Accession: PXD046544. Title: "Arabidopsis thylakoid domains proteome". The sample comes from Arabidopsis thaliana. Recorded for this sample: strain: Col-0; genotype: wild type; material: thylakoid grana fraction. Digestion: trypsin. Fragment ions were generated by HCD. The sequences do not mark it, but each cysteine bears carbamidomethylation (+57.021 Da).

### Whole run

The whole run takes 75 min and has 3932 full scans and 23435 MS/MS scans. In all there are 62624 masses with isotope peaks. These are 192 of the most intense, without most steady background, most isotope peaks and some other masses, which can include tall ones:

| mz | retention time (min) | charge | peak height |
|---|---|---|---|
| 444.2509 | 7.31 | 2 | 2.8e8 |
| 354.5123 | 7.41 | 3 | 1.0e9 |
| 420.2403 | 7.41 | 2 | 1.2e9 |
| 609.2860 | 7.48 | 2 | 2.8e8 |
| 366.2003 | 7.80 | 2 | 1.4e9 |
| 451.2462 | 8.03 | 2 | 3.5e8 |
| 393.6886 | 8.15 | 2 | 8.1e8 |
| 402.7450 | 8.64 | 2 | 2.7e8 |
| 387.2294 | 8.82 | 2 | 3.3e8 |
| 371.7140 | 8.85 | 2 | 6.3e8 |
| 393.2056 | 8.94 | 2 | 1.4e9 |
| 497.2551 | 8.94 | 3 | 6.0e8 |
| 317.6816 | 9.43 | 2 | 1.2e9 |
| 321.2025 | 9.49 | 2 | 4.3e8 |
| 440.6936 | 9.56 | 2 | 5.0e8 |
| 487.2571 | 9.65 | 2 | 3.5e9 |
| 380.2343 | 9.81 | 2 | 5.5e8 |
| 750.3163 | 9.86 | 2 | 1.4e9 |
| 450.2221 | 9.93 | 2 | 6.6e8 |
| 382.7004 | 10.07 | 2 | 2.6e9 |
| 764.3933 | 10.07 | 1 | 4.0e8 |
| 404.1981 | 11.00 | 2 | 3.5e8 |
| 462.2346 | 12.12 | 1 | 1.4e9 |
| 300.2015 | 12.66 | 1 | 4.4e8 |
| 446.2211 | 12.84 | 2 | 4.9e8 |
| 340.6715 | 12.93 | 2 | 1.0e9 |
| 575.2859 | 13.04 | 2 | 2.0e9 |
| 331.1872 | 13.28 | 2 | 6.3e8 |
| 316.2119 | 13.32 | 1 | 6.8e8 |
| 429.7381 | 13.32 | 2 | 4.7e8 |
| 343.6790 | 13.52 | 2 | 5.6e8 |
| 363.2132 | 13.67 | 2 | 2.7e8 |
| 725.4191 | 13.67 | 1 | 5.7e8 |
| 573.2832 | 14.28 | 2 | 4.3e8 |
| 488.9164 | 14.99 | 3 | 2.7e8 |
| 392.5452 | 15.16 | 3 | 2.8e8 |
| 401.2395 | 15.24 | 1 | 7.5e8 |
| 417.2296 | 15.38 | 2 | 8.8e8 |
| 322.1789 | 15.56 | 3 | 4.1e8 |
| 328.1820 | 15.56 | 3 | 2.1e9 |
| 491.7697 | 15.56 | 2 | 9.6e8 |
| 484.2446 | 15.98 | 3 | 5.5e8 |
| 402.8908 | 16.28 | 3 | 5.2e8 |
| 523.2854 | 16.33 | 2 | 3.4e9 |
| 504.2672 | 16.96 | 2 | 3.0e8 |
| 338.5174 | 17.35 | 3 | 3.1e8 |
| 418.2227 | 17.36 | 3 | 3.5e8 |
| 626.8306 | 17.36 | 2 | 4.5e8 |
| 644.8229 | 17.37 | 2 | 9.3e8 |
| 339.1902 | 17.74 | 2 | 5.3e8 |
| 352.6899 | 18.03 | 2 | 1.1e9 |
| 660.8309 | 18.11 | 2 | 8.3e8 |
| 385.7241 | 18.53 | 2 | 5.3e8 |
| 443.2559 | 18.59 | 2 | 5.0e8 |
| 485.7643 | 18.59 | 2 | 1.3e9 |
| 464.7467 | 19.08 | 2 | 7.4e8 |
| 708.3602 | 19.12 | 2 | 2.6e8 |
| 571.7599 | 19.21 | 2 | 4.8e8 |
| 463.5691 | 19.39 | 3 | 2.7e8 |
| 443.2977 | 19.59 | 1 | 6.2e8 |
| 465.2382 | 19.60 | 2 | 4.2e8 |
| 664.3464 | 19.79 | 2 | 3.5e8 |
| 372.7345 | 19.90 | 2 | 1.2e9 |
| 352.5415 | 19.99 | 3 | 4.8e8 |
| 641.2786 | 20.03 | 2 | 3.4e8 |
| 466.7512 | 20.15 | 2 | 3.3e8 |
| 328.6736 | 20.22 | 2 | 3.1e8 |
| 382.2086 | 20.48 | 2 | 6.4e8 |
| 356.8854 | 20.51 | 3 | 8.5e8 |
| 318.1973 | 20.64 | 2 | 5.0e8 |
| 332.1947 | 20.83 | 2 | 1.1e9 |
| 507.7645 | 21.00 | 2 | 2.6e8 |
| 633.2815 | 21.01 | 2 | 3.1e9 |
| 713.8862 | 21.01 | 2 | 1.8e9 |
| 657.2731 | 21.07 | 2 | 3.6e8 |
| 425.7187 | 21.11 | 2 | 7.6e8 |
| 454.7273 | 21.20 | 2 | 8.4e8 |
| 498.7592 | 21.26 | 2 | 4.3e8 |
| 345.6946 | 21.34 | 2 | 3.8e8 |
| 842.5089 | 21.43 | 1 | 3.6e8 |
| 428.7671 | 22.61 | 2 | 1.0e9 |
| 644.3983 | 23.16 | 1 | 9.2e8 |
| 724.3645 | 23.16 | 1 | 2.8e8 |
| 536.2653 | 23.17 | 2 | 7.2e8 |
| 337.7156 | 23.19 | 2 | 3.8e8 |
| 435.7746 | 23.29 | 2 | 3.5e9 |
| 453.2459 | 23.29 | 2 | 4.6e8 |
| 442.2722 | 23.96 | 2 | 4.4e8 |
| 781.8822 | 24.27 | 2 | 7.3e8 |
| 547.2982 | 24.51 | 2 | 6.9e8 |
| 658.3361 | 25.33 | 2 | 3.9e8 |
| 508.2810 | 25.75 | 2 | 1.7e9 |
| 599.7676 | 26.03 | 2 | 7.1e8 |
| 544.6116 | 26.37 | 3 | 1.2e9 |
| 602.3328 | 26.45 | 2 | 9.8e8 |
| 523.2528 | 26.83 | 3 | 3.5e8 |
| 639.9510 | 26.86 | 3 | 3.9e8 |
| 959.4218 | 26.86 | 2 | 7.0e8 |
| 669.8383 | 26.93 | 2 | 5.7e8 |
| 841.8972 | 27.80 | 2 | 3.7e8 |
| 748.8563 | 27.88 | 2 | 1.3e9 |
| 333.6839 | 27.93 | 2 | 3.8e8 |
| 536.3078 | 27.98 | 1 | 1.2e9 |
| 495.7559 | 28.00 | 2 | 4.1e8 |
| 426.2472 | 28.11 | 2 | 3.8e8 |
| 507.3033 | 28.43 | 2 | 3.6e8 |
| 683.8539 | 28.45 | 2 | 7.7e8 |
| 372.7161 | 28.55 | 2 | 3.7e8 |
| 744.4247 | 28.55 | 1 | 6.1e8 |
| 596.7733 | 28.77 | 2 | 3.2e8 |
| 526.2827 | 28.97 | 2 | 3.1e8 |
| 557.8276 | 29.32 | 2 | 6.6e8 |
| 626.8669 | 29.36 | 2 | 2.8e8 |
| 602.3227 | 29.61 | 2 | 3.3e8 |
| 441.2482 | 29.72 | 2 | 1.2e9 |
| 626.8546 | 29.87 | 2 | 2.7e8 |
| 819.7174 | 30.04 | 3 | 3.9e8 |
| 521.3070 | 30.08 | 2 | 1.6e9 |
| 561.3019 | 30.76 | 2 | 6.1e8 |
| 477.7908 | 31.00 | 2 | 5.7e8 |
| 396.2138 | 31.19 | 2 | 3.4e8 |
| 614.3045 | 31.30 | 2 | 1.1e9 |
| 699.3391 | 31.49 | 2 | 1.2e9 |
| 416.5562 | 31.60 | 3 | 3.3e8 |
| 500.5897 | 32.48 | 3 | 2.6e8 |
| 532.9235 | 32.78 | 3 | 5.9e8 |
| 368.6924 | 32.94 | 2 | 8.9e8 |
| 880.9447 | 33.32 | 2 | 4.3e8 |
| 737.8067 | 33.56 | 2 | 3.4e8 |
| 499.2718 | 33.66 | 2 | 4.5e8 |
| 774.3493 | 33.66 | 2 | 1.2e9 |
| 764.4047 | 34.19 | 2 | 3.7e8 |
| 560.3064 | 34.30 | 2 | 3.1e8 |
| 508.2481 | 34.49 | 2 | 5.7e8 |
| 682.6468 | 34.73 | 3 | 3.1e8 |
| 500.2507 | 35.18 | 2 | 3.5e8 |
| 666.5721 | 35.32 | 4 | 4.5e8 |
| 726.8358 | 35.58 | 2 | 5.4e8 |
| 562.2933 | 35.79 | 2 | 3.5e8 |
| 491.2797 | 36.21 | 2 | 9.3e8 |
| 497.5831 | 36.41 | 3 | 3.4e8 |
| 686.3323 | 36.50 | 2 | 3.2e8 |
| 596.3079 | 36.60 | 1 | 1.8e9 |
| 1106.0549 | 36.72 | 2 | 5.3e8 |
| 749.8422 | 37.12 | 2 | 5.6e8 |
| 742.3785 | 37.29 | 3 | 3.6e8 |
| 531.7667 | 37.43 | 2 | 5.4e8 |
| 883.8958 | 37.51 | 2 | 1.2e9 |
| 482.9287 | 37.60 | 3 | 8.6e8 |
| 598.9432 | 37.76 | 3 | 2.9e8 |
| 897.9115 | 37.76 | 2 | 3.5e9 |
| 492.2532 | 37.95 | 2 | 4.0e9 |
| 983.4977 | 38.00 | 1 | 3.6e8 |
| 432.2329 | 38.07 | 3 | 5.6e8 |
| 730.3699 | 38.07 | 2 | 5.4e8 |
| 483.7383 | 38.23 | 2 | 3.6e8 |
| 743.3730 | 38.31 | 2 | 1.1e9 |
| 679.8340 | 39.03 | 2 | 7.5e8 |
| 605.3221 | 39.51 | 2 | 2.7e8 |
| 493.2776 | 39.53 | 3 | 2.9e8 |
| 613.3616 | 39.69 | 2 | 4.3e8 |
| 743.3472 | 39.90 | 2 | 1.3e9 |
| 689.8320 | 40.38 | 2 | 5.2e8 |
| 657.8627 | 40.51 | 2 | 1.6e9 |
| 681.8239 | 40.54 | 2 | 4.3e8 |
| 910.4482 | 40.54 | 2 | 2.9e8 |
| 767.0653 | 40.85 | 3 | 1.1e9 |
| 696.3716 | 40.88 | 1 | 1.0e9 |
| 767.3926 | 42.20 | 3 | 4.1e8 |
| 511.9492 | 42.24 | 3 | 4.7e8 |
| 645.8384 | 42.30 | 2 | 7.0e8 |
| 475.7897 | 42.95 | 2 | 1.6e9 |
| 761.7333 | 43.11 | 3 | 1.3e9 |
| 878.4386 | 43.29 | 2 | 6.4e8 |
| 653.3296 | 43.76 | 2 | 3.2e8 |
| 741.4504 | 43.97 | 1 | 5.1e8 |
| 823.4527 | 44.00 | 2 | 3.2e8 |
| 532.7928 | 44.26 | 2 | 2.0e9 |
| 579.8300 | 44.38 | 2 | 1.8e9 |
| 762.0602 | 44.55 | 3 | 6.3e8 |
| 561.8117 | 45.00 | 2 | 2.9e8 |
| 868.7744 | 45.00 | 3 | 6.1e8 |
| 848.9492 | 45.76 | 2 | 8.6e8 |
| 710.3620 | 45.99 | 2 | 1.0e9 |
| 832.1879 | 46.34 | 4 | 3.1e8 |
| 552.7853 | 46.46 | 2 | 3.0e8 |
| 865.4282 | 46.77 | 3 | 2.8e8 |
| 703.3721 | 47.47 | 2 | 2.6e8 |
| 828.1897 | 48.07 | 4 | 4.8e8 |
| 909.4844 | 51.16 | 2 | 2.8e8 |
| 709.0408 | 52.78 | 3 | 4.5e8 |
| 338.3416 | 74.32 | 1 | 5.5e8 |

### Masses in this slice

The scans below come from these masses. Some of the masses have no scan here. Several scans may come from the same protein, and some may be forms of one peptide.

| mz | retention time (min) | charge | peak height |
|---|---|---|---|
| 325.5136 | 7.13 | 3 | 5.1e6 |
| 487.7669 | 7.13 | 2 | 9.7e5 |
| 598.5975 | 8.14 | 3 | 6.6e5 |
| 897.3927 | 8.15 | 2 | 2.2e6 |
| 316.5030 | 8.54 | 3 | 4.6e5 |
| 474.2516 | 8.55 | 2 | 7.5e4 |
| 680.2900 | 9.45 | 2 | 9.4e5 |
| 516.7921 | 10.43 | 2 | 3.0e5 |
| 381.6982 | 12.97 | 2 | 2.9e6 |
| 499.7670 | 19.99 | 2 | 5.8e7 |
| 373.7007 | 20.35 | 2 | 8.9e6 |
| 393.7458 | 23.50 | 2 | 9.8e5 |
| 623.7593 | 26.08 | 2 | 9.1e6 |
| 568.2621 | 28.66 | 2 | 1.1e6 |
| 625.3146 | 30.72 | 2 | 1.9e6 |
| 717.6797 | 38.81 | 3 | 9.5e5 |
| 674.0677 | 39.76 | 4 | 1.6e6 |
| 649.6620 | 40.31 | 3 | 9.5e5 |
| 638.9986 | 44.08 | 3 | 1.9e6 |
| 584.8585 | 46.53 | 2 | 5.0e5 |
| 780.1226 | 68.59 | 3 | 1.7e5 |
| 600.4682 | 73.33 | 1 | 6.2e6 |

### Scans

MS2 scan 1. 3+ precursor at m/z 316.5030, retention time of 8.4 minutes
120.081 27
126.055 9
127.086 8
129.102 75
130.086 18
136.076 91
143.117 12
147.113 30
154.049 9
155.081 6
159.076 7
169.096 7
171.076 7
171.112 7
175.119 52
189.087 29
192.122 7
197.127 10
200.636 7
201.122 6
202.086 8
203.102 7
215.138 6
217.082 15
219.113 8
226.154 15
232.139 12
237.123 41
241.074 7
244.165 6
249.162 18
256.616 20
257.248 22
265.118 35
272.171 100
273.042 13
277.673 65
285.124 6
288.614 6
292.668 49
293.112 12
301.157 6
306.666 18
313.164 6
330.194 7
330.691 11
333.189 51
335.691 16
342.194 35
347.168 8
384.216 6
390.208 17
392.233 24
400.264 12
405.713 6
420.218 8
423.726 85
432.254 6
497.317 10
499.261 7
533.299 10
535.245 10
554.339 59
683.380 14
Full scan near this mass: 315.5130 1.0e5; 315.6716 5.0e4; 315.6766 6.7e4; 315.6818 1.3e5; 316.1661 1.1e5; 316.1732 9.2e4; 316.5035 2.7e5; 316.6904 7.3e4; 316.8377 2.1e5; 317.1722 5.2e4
Interpreted peaks:
* 175.119 = y1
* 272.171 = y2
* 400.264 = y3
* 200.636 = y3²⁺
* 497.317 = y4
* 249.162 = y4²⁺
* 554.339 = y5
* 277.673 = y5²⁺
* 683.380 = y6
* 342.194 = y6²⁺
* 423.726 = y7²⁺
* 265.118 = b2
* 192.122 = y3-NH3²⁺
* 333.189 = y6-H2O²⁺
* 237.123 = a2
* 127.086 = int GP-CO
* 155.081 = int GP
* 226.154 = int PK
* 293.112 = int YE
* 136.076 = Imm-Y
Proposed peptides:
1. TYEGPKPR [0.99]
Protein: Protein COFACTOR ASSEMBLY OF COMPLEX C SUBUNIT B CCB4, chloroplastic (CCB4, Q6NQK9)

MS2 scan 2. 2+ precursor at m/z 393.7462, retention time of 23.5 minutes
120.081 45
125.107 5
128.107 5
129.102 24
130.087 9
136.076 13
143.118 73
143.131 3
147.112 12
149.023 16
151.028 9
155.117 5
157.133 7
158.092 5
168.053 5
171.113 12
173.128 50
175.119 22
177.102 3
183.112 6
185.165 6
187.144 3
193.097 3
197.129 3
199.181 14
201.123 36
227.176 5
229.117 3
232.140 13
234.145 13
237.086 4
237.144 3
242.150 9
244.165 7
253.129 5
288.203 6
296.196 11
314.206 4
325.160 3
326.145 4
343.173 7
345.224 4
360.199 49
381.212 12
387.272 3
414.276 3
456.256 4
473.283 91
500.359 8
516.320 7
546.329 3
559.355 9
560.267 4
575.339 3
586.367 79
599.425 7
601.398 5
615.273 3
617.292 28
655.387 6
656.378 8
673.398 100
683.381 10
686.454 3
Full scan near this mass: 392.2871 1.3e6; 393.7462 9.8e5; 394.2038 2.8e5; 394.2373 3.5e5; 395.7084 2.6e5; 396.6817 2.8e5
Interpreted peaks:
* 175.119 = y1
* 288.203 = y2
* 345.224 = y3
* 473.283 = y4
* 237.144 = y4²⁺
* 586.367 = y5
* 673.398 = y6
* 201.123 = b2
* 314.206 = b3
* 158.092 = y1-NH3
* 456.256 = y4-NH3
* 655.387 = y6-H2O
* 656.378 = y6-NH3
* 183.112 = b2-H2O
* 296.196 = b3-H2O
* 173.128 = a2
* 143.118 = int GL-CO
* 171.113 = int GL
* 242.150 = int IQ
Proposed peptides:
1. LSIQGLR [0.95]
Protein: hypothetical protein (AT9943_LOCUS3160, A0A7G2DYX3)

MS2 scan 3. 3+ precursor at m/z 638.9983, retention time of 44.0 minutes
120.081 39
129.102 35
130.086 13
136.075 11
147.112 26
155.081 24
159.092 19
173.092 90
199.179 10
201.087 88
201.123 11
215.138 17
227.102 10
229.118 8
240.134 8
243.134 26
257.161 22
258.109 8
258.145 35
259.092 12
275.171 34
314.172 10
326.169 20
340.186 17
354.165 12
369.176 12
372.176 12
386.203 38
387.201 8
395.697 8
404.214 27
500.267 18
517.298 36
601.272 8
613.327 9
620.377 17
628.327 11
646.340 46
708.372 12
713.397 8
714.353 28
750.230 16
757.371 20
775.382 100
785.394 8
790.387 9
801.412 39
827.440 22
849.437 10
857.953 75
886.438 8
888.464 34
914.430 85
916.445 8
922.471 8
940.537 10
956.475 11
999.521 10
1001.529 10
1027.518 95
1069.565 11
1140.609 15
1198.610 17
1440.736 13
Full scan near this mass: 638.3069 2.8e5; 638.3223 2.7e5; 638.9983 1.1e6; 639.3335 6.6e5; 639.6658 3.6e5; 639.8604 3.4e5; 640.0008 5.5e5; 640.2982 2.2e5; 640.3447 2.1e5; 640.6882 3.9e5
Interpreted peaks:
* 147.112 = y1
* 275.171 = y2
* 404.214 = y3
* 517.298 = y4
* 646.340 = y5
* 775.382 = y6
* 888.464 = y7
* 708.372 = y11²⁺
* 801.412 = y12²⁺
* 857.953 = y13²⁺
* 922.471 = y14²⁺
* 201.087 = b2
* 314.172 = b3
* 785.394 = b6
* 914.430 = b7
* 1027.518 = b8
* 1140.609 = b9
* 129.102 = y1-H2O
* 130.086 = y1-NH3
* 257.161 = y2-H2O
* 258.145 = y2-NH3
* 386.203 = y3-H2O
* 500.267 = y4-NH3
* 628.327 = y5-H2O
* 757.371 = y6-H2O
* 849.437 = y13-NH3²⁺
* 173.092 = a2
* 886.438 = a7
* 999.521 = a8
* 215.138 = int EL-CO
* 243.134 = int EL
* 258.109 = int EQ
* 259.092 = int EE
* 354.165 = int EEL-H2O
* 372.176 = int EEL
* 601.272 = int WREE
* 159.092 = Imm-W
Proposed peptides:
1. AELWREELIEEIEQK [0.99]
Protein: Photosynthetic NDH subunit of subcomplex B 4, chloroplastic (PNSB4, Q8RXS1)

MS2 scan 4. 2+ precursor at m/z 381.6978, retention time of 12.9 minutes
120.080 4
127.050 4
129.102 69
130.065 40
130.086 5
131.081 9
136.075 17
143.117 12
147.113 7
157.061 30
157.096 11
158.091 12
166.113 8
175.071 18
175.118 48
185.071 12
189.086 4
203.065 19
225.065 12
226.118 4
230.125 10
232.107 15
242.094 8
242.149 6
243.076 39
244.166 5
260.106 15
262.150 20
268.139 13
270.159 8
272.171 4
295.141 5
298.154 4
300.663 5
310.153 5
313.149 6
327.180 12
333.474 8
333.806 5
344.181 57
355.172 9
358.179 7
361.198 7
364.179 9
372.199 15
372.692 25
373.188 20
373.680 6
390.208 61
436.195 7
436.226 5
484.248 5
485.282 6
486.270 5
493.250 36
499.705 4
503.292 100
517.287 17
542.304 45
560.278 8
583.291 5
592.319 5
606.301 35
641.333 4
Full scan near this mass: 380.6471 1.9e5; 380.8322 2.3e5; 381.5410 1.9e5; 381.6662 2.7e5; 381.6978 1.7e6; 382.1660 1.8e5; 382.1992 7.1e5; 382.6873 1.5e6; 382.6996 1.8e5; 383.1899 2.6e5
Interpreted peaks: none made
Proposed peptides: unknown

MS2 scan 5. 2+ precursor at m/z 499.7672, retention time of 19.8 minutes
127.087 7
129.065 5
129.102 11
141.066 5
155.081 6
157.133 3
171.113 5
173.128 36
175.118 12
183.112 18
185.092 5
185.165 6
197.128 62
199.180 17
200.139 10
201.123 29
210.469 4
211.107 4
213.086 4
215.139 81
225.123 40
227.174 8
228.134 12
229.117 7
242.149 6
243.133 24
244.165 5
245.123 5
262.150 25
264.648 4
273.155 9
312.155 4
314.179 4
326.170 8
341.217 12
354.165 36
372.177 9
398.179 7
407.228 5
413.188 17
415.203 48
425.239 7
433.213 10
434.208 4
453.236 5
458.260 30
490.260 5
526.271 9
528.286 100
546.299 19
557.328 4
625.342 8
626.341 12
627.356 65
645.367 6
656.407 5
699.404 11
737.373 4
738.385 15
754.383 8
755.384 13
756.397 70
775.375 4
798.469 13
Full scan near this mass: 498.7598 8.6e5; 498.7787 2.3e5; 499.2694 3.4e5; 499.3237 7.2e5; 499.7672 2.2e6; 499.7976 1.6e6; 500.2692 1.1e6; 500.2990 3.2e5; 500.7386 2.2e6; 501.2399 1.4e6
Interpreted peaks: none made
Proposed peptides: unknown

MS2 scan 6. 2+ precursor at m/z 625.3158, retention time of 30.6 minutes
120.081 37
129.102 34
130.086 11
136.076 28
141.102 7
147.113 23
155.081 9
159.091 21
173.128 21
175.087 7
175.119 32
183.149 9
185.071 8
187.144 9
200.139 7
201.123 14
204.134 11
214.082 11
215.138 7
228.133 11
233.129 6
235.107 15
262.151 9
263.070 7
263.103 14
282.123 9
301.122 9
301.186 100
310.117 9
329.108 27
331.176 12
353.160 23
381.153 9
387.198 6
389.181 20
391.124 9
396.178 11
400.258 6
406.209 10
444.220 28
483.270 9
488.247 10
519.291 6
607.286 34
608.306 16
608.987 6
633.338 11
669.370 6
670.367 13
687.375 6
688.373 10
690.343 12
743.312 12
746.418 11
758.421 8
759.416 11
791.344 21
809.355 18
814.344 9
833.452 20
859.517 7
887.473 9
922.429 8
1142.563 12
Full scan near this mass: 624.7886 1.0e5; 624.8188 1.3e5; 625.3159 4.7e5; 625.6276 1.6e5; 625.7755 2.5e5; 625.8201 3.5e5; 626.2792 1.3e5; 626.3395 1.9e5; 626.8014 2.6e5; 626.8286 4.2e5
Interpreted peaks:
* 147.113 = y1
* 406.209 = y3
* 519.291 = y4
* 633.338 = y5
* 746.418 = y6
* 859.517 = y7
* 263.070 = b2
* 391.124 = b3
* 129.102 = y1-H2O
* 130.086 = y1-NH3
* 331.176 = y2-H2O
* 389.181 = y3-NH3
* 159.091 = Imm-W
Proposed peptides:
1. M(ox)DQLLNLGW(ox)K [0.40]
Protein: NAD(P)H-quinone oxidoreductase subunit 1, chloroplastic (ndhA, Q37165), if the peptide is right

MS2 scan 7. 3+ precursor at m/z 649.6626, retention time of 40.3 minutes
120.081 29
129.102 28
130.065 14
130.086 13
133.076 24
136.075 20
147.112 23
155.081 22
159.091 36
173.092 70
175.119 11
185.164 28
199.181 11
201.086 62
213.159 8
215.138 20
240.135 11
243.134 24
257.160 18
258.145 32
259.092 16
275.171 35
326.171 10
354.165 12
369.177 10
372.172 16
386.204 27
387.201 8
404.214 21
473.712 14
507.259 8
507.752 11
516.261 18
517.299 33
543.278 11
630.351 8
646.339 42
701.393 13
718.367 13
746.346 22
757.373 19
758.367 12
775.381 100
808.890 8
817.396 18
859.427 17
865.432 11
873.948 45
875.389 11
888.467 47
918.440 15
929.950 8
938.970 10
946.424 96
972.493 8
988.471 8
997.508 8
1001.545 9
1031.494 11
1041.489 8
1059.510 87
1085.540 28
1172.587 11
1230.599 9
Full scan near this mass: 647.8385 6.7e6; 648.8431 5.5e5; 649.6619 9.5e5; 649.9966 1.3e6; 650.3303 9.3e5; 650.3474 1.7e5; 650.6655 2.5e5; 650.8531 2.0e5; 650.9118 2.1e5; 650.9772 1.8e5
Compared with scan 3, the neutral mass is about 31.99 Da heavier. Recurring here: that scan's b2, y1, y2, y3, y4, y5, y6 and y7. Shifted by that mass, divided by the ion's charge: scan 3's b7 to 946.424, b8 to 1059.510, b9 to 1172.587, y13²⁺ to 873.948.
Interpreted peaks:
* 147.112 = y1
* 275.171 = y2
* 404.214 = y3
* 517.299 = y4
* 646.339 = y5
* 775.381 = y6
* 888.467 = y7
* 1001.545 = y8
* 873.948 = y13²⁺
* 201.086 = b2
* 946.424 = b7
* 473.712 = b7²⁺
* 1059.510 = b8
* 1172.587 = b9
* 129.102 = y1-H2O
* 130.086 = y1-NH3
* 257.160 = y2-H2O
* 258.145 = y2-NH3
* 386.204 = y3-H2O
* 757.373 = y6-H2O
* 808.890 = y12-NH3²⁺
* 865.432 = y13-NH3²⁺
* 929.950 = y14-NH3²⁺
* 1041.489 = b8-H2O
* 173.092 = a2
* 215.138 = int EL-CO
* 243.134 = int EL
* 259.092 = int EE
* 159.091 = Imm-W
Proposed peptides:
1. AELW(diox)REELIEEIEQK [0.80]
Protein: Photosynthetic NDH subunit of subcomplex B 4, chloroplastic (PNSB4, Q8RXS1), if the peptide is right

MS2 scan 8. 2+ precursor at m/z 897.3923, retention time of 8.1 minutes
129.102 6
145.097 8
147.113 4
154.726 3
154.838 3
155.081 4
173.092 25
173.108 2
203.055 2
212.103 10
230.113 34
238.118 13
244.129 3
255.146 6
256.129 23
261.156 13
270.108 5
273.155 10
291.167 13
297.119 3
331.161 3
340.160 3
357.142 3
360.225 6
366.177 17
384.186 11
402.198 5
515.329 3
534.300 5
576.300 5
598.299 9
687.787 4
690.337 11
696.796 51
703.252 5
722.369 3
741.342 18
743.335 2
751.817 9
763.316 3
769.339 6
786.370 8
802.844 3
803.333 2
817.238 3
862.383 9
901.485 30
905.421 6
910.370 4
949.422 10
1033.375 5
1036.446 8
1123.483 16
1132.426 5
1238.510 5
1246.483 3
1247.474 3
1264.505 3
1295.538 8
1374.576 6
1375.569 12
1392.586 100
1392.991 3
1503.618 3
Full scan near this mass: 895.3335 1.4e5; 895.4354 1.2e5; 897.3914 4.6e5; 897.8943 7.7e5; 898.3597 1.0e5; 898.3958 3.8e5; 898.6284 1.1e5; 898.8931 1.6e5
Interpreted peaks:
* 147.113 = y1
* 261.156 = y2
* 360.225 = y3
* 576.300 = y5
* 690.337 = y6
* 862.383 = y8
* 949.422 = y9
* 1036.446 = y10
* 1123.483 = y11
* 1238.510 = y12
* 1295.538 = y13
* 1392.586 = y14
* 696.796 = y14²⁺
* 173.092 = b2
* 402.198 = b4
* 129.102 = y1-H2O
* 244.129 = y2-NH3
* 1374.576 = y14-H2O
* 1375.569 = y14-NH3
* 687.787 = y14-H2O²⁺
* 1503.618 = y15-NH3
* 751.817 = y15-H2O²⁺
* 155.081 = b2-H2O
* 256.129 = b3-H2O
* 384.186 = b4-H2O
* 145.097 = a2
* 212.103 = int TQ-H2O
* 230.113 = int TQ
* 270.108 = int PGD
* 331.161 = int TTQ
* 357.142 = int PGDS
Proposed peptides:
1. ATTQPGDSSSGDNSEVNK [0.99]
Protein: Transmembrane protein (Q8L954)

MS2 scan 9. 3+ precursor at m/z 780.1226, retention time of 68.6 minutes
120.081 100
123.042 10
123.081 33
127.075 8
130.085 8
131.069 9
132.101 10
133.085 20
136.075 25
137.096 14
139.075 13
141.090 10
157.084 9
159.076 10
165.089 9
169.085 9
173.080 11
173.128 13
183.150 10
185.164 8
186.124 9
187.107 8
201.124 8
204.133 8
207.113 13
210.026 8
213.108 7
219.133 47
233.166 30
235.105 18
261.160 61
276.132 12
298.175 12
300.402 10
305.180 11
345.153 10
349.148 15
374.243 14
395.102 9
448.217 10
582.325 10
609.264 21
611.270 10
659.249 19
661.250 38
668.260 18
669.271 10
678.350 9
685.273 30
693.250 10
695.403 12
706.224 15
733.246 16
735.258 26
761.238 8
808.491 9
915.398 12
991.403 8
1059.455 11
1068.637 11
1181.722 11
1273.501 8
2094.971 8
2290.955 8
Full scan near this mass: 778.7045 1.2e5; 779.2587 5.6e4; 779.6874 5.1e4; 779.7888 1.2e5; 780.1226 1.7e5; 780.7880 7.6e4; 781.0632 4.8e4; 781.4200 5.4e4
Interpreted peaks:
* 132.101 = y1
* 219.133 = y2
* 261.160 = b2
* 374.243 = b3
* 1068.637 = b10
* 1181.722 = b11
* 201.124 = y2-H2O
* 233.166 = a2
* 298.175 = int PIS
* 582.325 = int PISLGN
* 120.081 = Imm-F
Proposed peptides:
1. FLLPISLGNLLLTTSFQLFSL at M+1 [0.90]
Protein: NAD(P)H-quinone oxidoreductase subunit 1, chloroplastic (ndhA, Q37165)

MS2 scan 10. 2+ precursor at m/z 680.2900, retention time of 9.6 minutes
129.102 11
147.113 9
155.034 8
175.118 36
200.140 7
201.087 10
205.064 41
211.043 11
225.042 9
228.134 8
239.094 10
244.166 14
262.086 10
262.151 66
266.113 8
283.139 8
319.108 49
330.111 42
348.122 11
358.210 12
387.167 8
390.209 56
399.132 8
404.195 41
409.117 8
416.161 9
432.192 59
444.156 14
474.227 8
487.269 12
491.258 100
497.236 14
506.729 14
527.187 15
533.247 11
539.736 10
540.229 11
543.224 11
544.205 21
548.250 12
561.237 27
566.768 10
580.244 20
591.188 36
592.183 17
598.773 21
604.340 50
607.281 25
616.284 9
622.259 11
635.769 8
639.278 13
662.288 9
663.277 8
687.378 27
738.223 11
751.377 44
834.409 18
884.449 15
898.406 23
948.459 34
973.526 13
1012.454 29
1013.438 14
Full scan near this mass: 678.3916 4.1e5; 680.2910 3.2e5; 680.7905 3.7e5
Interpreted peaks:
* 175.118 = y1
* 262.151 = y2
* 390.209 = y3
* 491.258 = y4
* 604.340 = y5
* 898.406 = y7
* 1012.454 = y8
* 506.729 = y8²⁺
* 580.244 = y9²⁺
* 201.087 = b2
* 348.122 = b3
* 474.227 = y4-NH3
* 548.250 = y9-CH4SO²⁺
* 330.111 = b3-H2O
* 444.156 = b4-H2O
* 738.223 = b6-H2O
* 409.117 = int NM(diox)M
Proposed peptides:
1. EAM(ox)NM(diox)MLTQSR [0.65]
2. EAM(ox)NMM(diox)LTQSR [0.25]
The site of the modification is ambiguous.
Protein: Chlorophyll(ide) b reductase NOL, chloroplastic (NOL, Q8LEU3)

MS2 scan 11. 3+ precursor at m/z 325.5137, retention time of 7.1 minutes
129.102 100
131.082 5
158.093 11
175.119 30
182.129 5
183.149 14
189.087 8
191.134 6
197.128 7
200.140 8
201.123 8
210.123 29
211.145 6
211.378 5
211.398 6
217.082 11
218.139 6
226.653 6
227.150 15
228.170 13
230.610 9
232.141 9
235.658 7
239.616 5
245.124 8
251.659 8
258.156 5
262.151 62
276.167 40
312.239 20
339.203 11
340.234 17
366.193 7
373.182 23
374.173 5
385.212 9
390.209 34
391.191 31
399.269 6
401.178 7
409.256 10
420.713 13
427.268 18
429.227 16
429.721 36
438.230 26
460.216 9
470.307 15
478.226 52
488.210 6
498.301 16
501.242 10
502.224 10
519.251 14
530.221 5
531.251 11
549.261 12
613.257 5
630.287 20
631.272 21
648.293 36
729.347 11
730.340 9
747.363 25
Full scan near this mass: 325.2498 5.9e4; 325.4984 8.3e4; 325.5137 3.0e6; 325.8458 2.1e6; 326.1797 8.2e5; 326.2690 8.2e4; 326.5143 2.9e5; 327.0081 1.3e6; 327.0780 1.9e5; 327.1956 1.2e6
Interpreted peaks:
* 175.119 = y1
* 276.167 = y2
* 390.209 = y3
* 519.251 = y4
* 648.293 = y5
* 747.363 = y6
* 438.230 = y7²⁺
* 228.170 = b2
* 158.093 = y1-NH3
* 258.156 = y2-H2O
* 373.182 = y3-NH3
* 501.242 = y4-H2O
* 502.224 = y4-NH3
* 630.287 = y5-H2O
* 631.272 = y5-NH3
* 729.347 = y6-H2O
* 730.340 = y6-NH3
* 429.227 = y7-H2O²⁺
* 429.721 = y7-NH3²⁺
* 211.145 = b2-NH3
Proposed peptides:
1. VKVEENTR [0.99]
Protein: Large ribosomal subunit protein uL6c (RPL6, O23049)

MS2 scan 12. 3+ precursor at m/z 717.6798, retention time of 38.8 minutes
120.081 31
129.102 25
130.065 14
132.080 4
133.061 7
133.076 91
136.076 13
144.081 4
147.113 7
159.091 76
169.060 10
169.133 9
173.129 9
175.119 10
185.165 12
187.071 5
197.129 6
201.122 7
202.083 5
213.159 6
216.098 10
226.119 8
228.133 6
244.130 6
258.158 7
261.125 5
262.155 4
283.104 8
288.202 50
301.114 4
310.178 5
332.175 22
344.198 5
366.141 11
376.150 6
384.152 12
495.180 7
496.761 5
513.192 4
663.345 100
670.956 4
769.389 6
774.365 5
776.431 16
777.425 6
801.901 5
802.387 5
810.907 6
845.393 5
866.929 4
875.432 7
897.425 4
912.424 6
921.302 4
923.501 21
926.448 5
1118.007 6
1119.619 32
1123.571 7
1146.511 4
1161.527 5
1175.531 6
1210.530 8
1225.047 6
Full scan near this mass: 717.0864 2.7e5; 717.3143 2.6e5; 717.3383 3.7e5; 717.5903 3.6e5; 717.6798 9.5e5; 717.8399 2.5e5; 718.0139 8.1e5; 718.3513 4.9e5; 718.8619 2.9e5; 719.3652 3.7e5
Interpreted peaks:
* 175.119 = y1
* 288.202 = y2
* 663.345 = y5
* 332.175 = y5²⁺
* 776.431 = y6
* 923.501 = y7
* 1119.619 = y9
* 810.907 = y13²⁺
* 875.432 = y14²⁺
* 187.071 = b2
* 301.114 = b3
* 801.901 = y13-H2O²⁺
* 866.929 = y14-NH3²⁺
* 169.060 = b2-H2O
* 283.104 = b3-H2O
* 384.152 = b4-H2O
* 513.192 = b5-H2O
* 1210.530 = b11-H2O
* 169.133 = int PV-CO
* 197.129 = int PV
* 216.098 = int NT
* 244.130 = int DK
* 261.125 = int PY
* 344.198 = int PVF
* 376.150 = int PYD
* 120.081 = Imm-F
* 136.076 = Imm-Y
Proposed peptides:
1. EGNTEEEDKPVFLPYDLR [0.99]
Protein: Expressed protein (At2g44640, O80503)

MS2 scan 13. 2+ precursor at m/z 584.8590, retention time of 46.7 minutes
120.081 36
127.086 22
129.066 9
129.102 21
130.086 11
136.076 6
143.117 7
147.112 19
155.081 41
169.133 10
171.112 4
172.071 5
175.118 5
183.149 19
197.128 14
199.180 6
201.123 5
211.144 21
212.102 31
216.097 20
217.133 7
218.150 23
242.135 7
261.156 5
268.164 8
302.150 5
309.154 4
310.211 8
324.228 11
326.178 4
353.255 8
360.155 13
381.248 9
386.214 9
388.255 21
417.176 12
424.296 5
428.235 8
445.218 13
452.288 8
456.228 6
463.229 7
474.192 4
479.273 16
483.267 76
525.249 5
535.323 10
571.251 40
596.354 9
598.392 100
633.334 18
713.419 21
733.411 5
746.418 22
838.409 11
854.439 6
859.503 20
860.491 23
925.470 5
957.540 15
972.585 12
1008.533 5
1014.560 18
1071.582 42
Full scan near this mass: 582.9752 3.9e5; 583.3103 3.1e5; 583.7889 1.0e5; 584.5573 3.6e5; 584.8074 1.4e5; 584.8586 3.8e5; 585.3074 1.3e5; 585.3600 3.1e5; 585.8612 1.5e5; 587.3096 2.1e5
Interpreted peaks:
* 147.112 = y1
* 261.156 = y3
* 463.229 = y4
* 633.334 = y6
* 746.418 = y7
* 859.503 = y8
* 972.585 = y9
* 535.323 = y10²⁺
* 197.128 = b2
* 310.211 = b3
* 129.102 = y1-H2O
* 130.086 = y1-NH3
* 445.218 = y4-H2O
* 169.133 = a2
Proposed peptides:
1. VPLILGIW(ox)GGK [0.90]
Protein: Ribulose bisphosphate carboxylase/oxygenase activase, chloroplastic (RCA, P10896)

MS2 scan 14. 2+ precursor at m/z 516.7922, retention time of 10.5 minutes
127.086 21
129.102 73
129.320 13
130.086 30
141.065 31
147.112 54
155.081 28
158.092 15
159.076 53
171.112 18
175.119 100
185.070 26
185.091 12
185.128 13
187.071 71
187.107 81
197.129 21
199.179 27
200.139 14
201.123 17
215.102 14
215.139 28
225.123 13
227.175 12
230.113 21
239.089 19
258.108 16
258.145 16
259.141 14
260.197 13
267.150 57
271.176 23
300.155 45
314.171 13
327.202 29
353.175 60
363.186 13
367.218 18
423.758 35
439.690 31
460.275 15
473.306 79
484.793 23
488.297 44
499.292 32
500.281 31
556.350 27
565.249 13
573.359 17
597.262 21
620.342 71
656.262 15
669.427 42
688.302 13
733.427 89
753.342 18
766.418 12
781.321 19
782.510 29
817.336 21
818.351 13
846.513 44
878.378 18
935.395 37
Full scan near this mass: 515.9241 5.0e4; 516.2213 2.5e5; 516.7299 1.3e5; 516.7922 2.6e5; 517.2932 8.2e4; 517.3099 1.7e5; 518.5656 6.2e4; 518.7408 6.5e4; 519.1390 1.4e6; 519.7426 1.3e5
Interpreted peaks:
* 147.112 = y1
* 473.306 = y4
* 620.342 = y5
* 733.427 = y6
* 367.218 = y6²⁺
* 846.513 = y7
* 423.758 = y7²⁺
* 187.071 = b2
* 300.155 = b3
* 129.102 = y1-H2O
* 130.086 = y1-NH3
* 669.427 = y6-CH4SO
* 782.510 = y7-CH4SO
* 159.076 = a2
* 484.793 = prec-CH4SO²⁺
* 327.202 = int PTK
Proposed peptides:
1. GEIIM(ox)PTKK [0.99]
Protein: Large ribosomal subunit protein bL31c (RPL31, Q9FWS4)

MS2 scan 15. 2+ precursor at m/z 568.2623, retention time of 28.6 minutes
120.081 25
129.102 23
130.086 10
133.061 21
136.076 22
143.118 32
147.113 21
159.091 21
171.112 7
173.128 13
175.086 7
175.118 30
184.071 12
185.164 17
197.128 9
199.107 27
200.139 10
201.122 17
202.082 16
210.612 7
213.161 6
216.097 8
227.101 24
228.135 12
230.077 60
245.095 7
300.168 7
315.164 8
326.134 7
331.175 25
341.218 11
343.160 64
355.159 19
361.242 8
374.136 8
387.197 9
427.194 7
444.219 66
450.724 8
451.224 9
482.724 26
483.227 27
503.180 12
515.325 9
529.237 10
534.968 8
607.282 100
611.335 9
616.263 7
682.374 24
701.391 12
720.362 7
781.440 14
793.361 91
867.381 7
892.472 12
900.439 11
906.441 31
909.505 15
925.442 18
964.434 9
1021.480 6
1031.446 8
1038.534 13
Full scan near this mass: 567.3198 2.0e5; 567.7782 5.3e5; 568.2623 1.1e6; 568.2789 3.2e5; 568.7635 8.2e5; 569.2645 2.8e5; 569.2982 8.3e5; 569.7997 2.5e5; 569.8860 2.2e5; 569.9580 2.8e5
Interpreted peaks:
* 175.118 = y1
* 387.197 = y3
* 444.219 = y4
* 607.282 = y5
* 793.361 = y6
* 906.441 = y7
* 1021.480 = y8
* 230.077 = b2
* 343.160 = b3
* 529.237 = b4
* 427.194 = y4-NH3
* 326.134 = b3-NH3
* 202.082 = a2
* 315.164 = a3
* 300.168 = int LW
* 136.076 = Imm-Y
* 159.091 = Imm-W
Proposed peptides:
1. NDLWYGPDR [0.99]
Protein: Chlorophyll a-b binding protein 3, chloroplastic (LHCB3, Q9S7M0)

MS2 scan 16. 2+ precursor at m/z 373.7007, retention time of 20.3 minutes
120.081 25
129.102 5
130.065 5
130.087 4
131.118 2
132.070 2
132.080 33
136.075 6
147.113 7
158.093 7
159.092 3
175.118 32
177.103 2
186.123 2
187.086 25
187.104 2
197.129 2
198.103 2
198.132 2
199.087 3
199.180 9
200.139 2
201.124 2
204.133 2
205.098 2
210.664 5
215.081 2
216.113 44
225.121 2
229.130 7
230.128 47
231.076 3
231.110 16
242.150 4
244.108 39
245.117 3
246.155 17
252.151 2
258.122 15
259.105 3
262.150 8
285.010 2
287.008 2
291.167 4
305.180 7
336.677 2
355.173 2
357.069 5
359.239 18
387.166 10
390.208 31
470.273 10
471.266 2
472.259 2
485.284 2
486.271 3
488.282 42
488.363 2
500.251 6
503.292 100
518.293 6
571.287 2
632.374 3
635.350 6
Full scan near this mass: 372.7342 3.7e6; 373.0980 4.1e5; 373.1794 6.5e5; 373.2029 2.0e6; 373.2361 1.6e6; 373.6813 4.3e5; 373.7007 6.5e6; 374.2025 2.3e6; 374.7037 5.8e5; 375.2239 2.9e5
Interpreted peaks:
* 175.118 = y1
* 246.155 = y2
* 390.208 = y4
* 503.292 = y5
* 252.151 = y5²⁺
* 244.108 = b2
* 158.093 = y1-NH3
* 229.130 = y2-NH3
* 485.284 = y5-H2O
* 336.677 = y6-NH3²⁺
* 216.113 = a2
* 159.092 = Imm-W
Proposed peptides:
1. GWLGSAR [0.80]
Protein: Pentatricopeptide repeat-containing protein At5g18950 (At5g18950, Q8GYM2), if the peptide is right

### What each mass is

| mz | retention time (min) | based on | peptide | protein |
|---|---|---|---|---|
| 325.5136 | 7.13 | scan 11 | VKVEENTR | RPL6 |
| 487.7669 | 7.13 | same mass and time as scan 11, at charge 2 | VKVEENTR | RPL6 |
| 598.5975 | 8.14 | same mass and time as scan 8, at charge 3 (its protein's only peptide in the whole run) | ATTQPGDSSSGDNSEVNK | Transmembrane protein (Q8L954) (rests on one peptide) |
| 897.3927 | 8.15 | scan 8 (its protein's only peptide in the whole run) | ATTQPGDSSSGDNSEVNK | Transmembrane protein (Q8L954) (rests on one peptide) |
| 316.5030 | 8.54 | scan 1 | TYEGPKPR | CCB4 |
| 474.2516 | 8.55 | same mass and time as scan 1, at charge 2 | TYEGPKPR | CCB4 |
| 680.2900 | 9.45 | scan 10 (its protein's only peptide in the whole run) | EAM(ox)NM(diox)MLTQSR (site uncertain) | NOL (rests on one peptide) |
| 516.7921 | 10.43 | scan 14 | GEIIM(ox)PTKK | RPL31 |
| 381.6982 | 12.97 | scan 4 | unlabelled | - |
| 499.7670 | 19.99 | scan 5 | unlabelled | - |
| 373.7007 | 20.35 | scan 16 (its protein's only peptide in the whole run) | GWLGSAR (uncertain) | At5g18950, if the peptide is right (rests on one peptide) |
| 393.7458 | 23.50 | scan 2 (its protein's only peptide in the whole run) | LSIQGLR | hypothetical protein (A0A7G2DYX3) (rests on one peptide) |
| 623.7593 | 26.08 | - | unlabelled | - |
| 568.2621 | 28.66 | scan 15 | NDLWYGPDR | LHCB3 |
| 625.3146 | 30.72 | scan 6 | M(ox)DQLLNLGW(ox)K (only a guess) | ndhA, if the peptide is right |
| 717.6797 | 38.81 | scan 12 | EGNTEEEDKPVFLPYDLR | Expressed protein (O80503) |
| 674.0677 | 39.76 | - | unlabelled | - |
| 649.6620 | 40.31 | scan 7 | AELW(diox)REELIEEIEQK (uncertain) | PNSB4, if the peptide is right |
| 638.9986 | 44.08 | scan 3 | AELWREELIEEIEQK | PNSB4 |
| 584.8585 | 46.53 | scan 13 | VPLILGIW(ox)GGK | RCA |
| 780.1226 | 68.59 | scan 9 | FLLPISLGNLLLTTSFQLFSL at M+1 | ndhA |
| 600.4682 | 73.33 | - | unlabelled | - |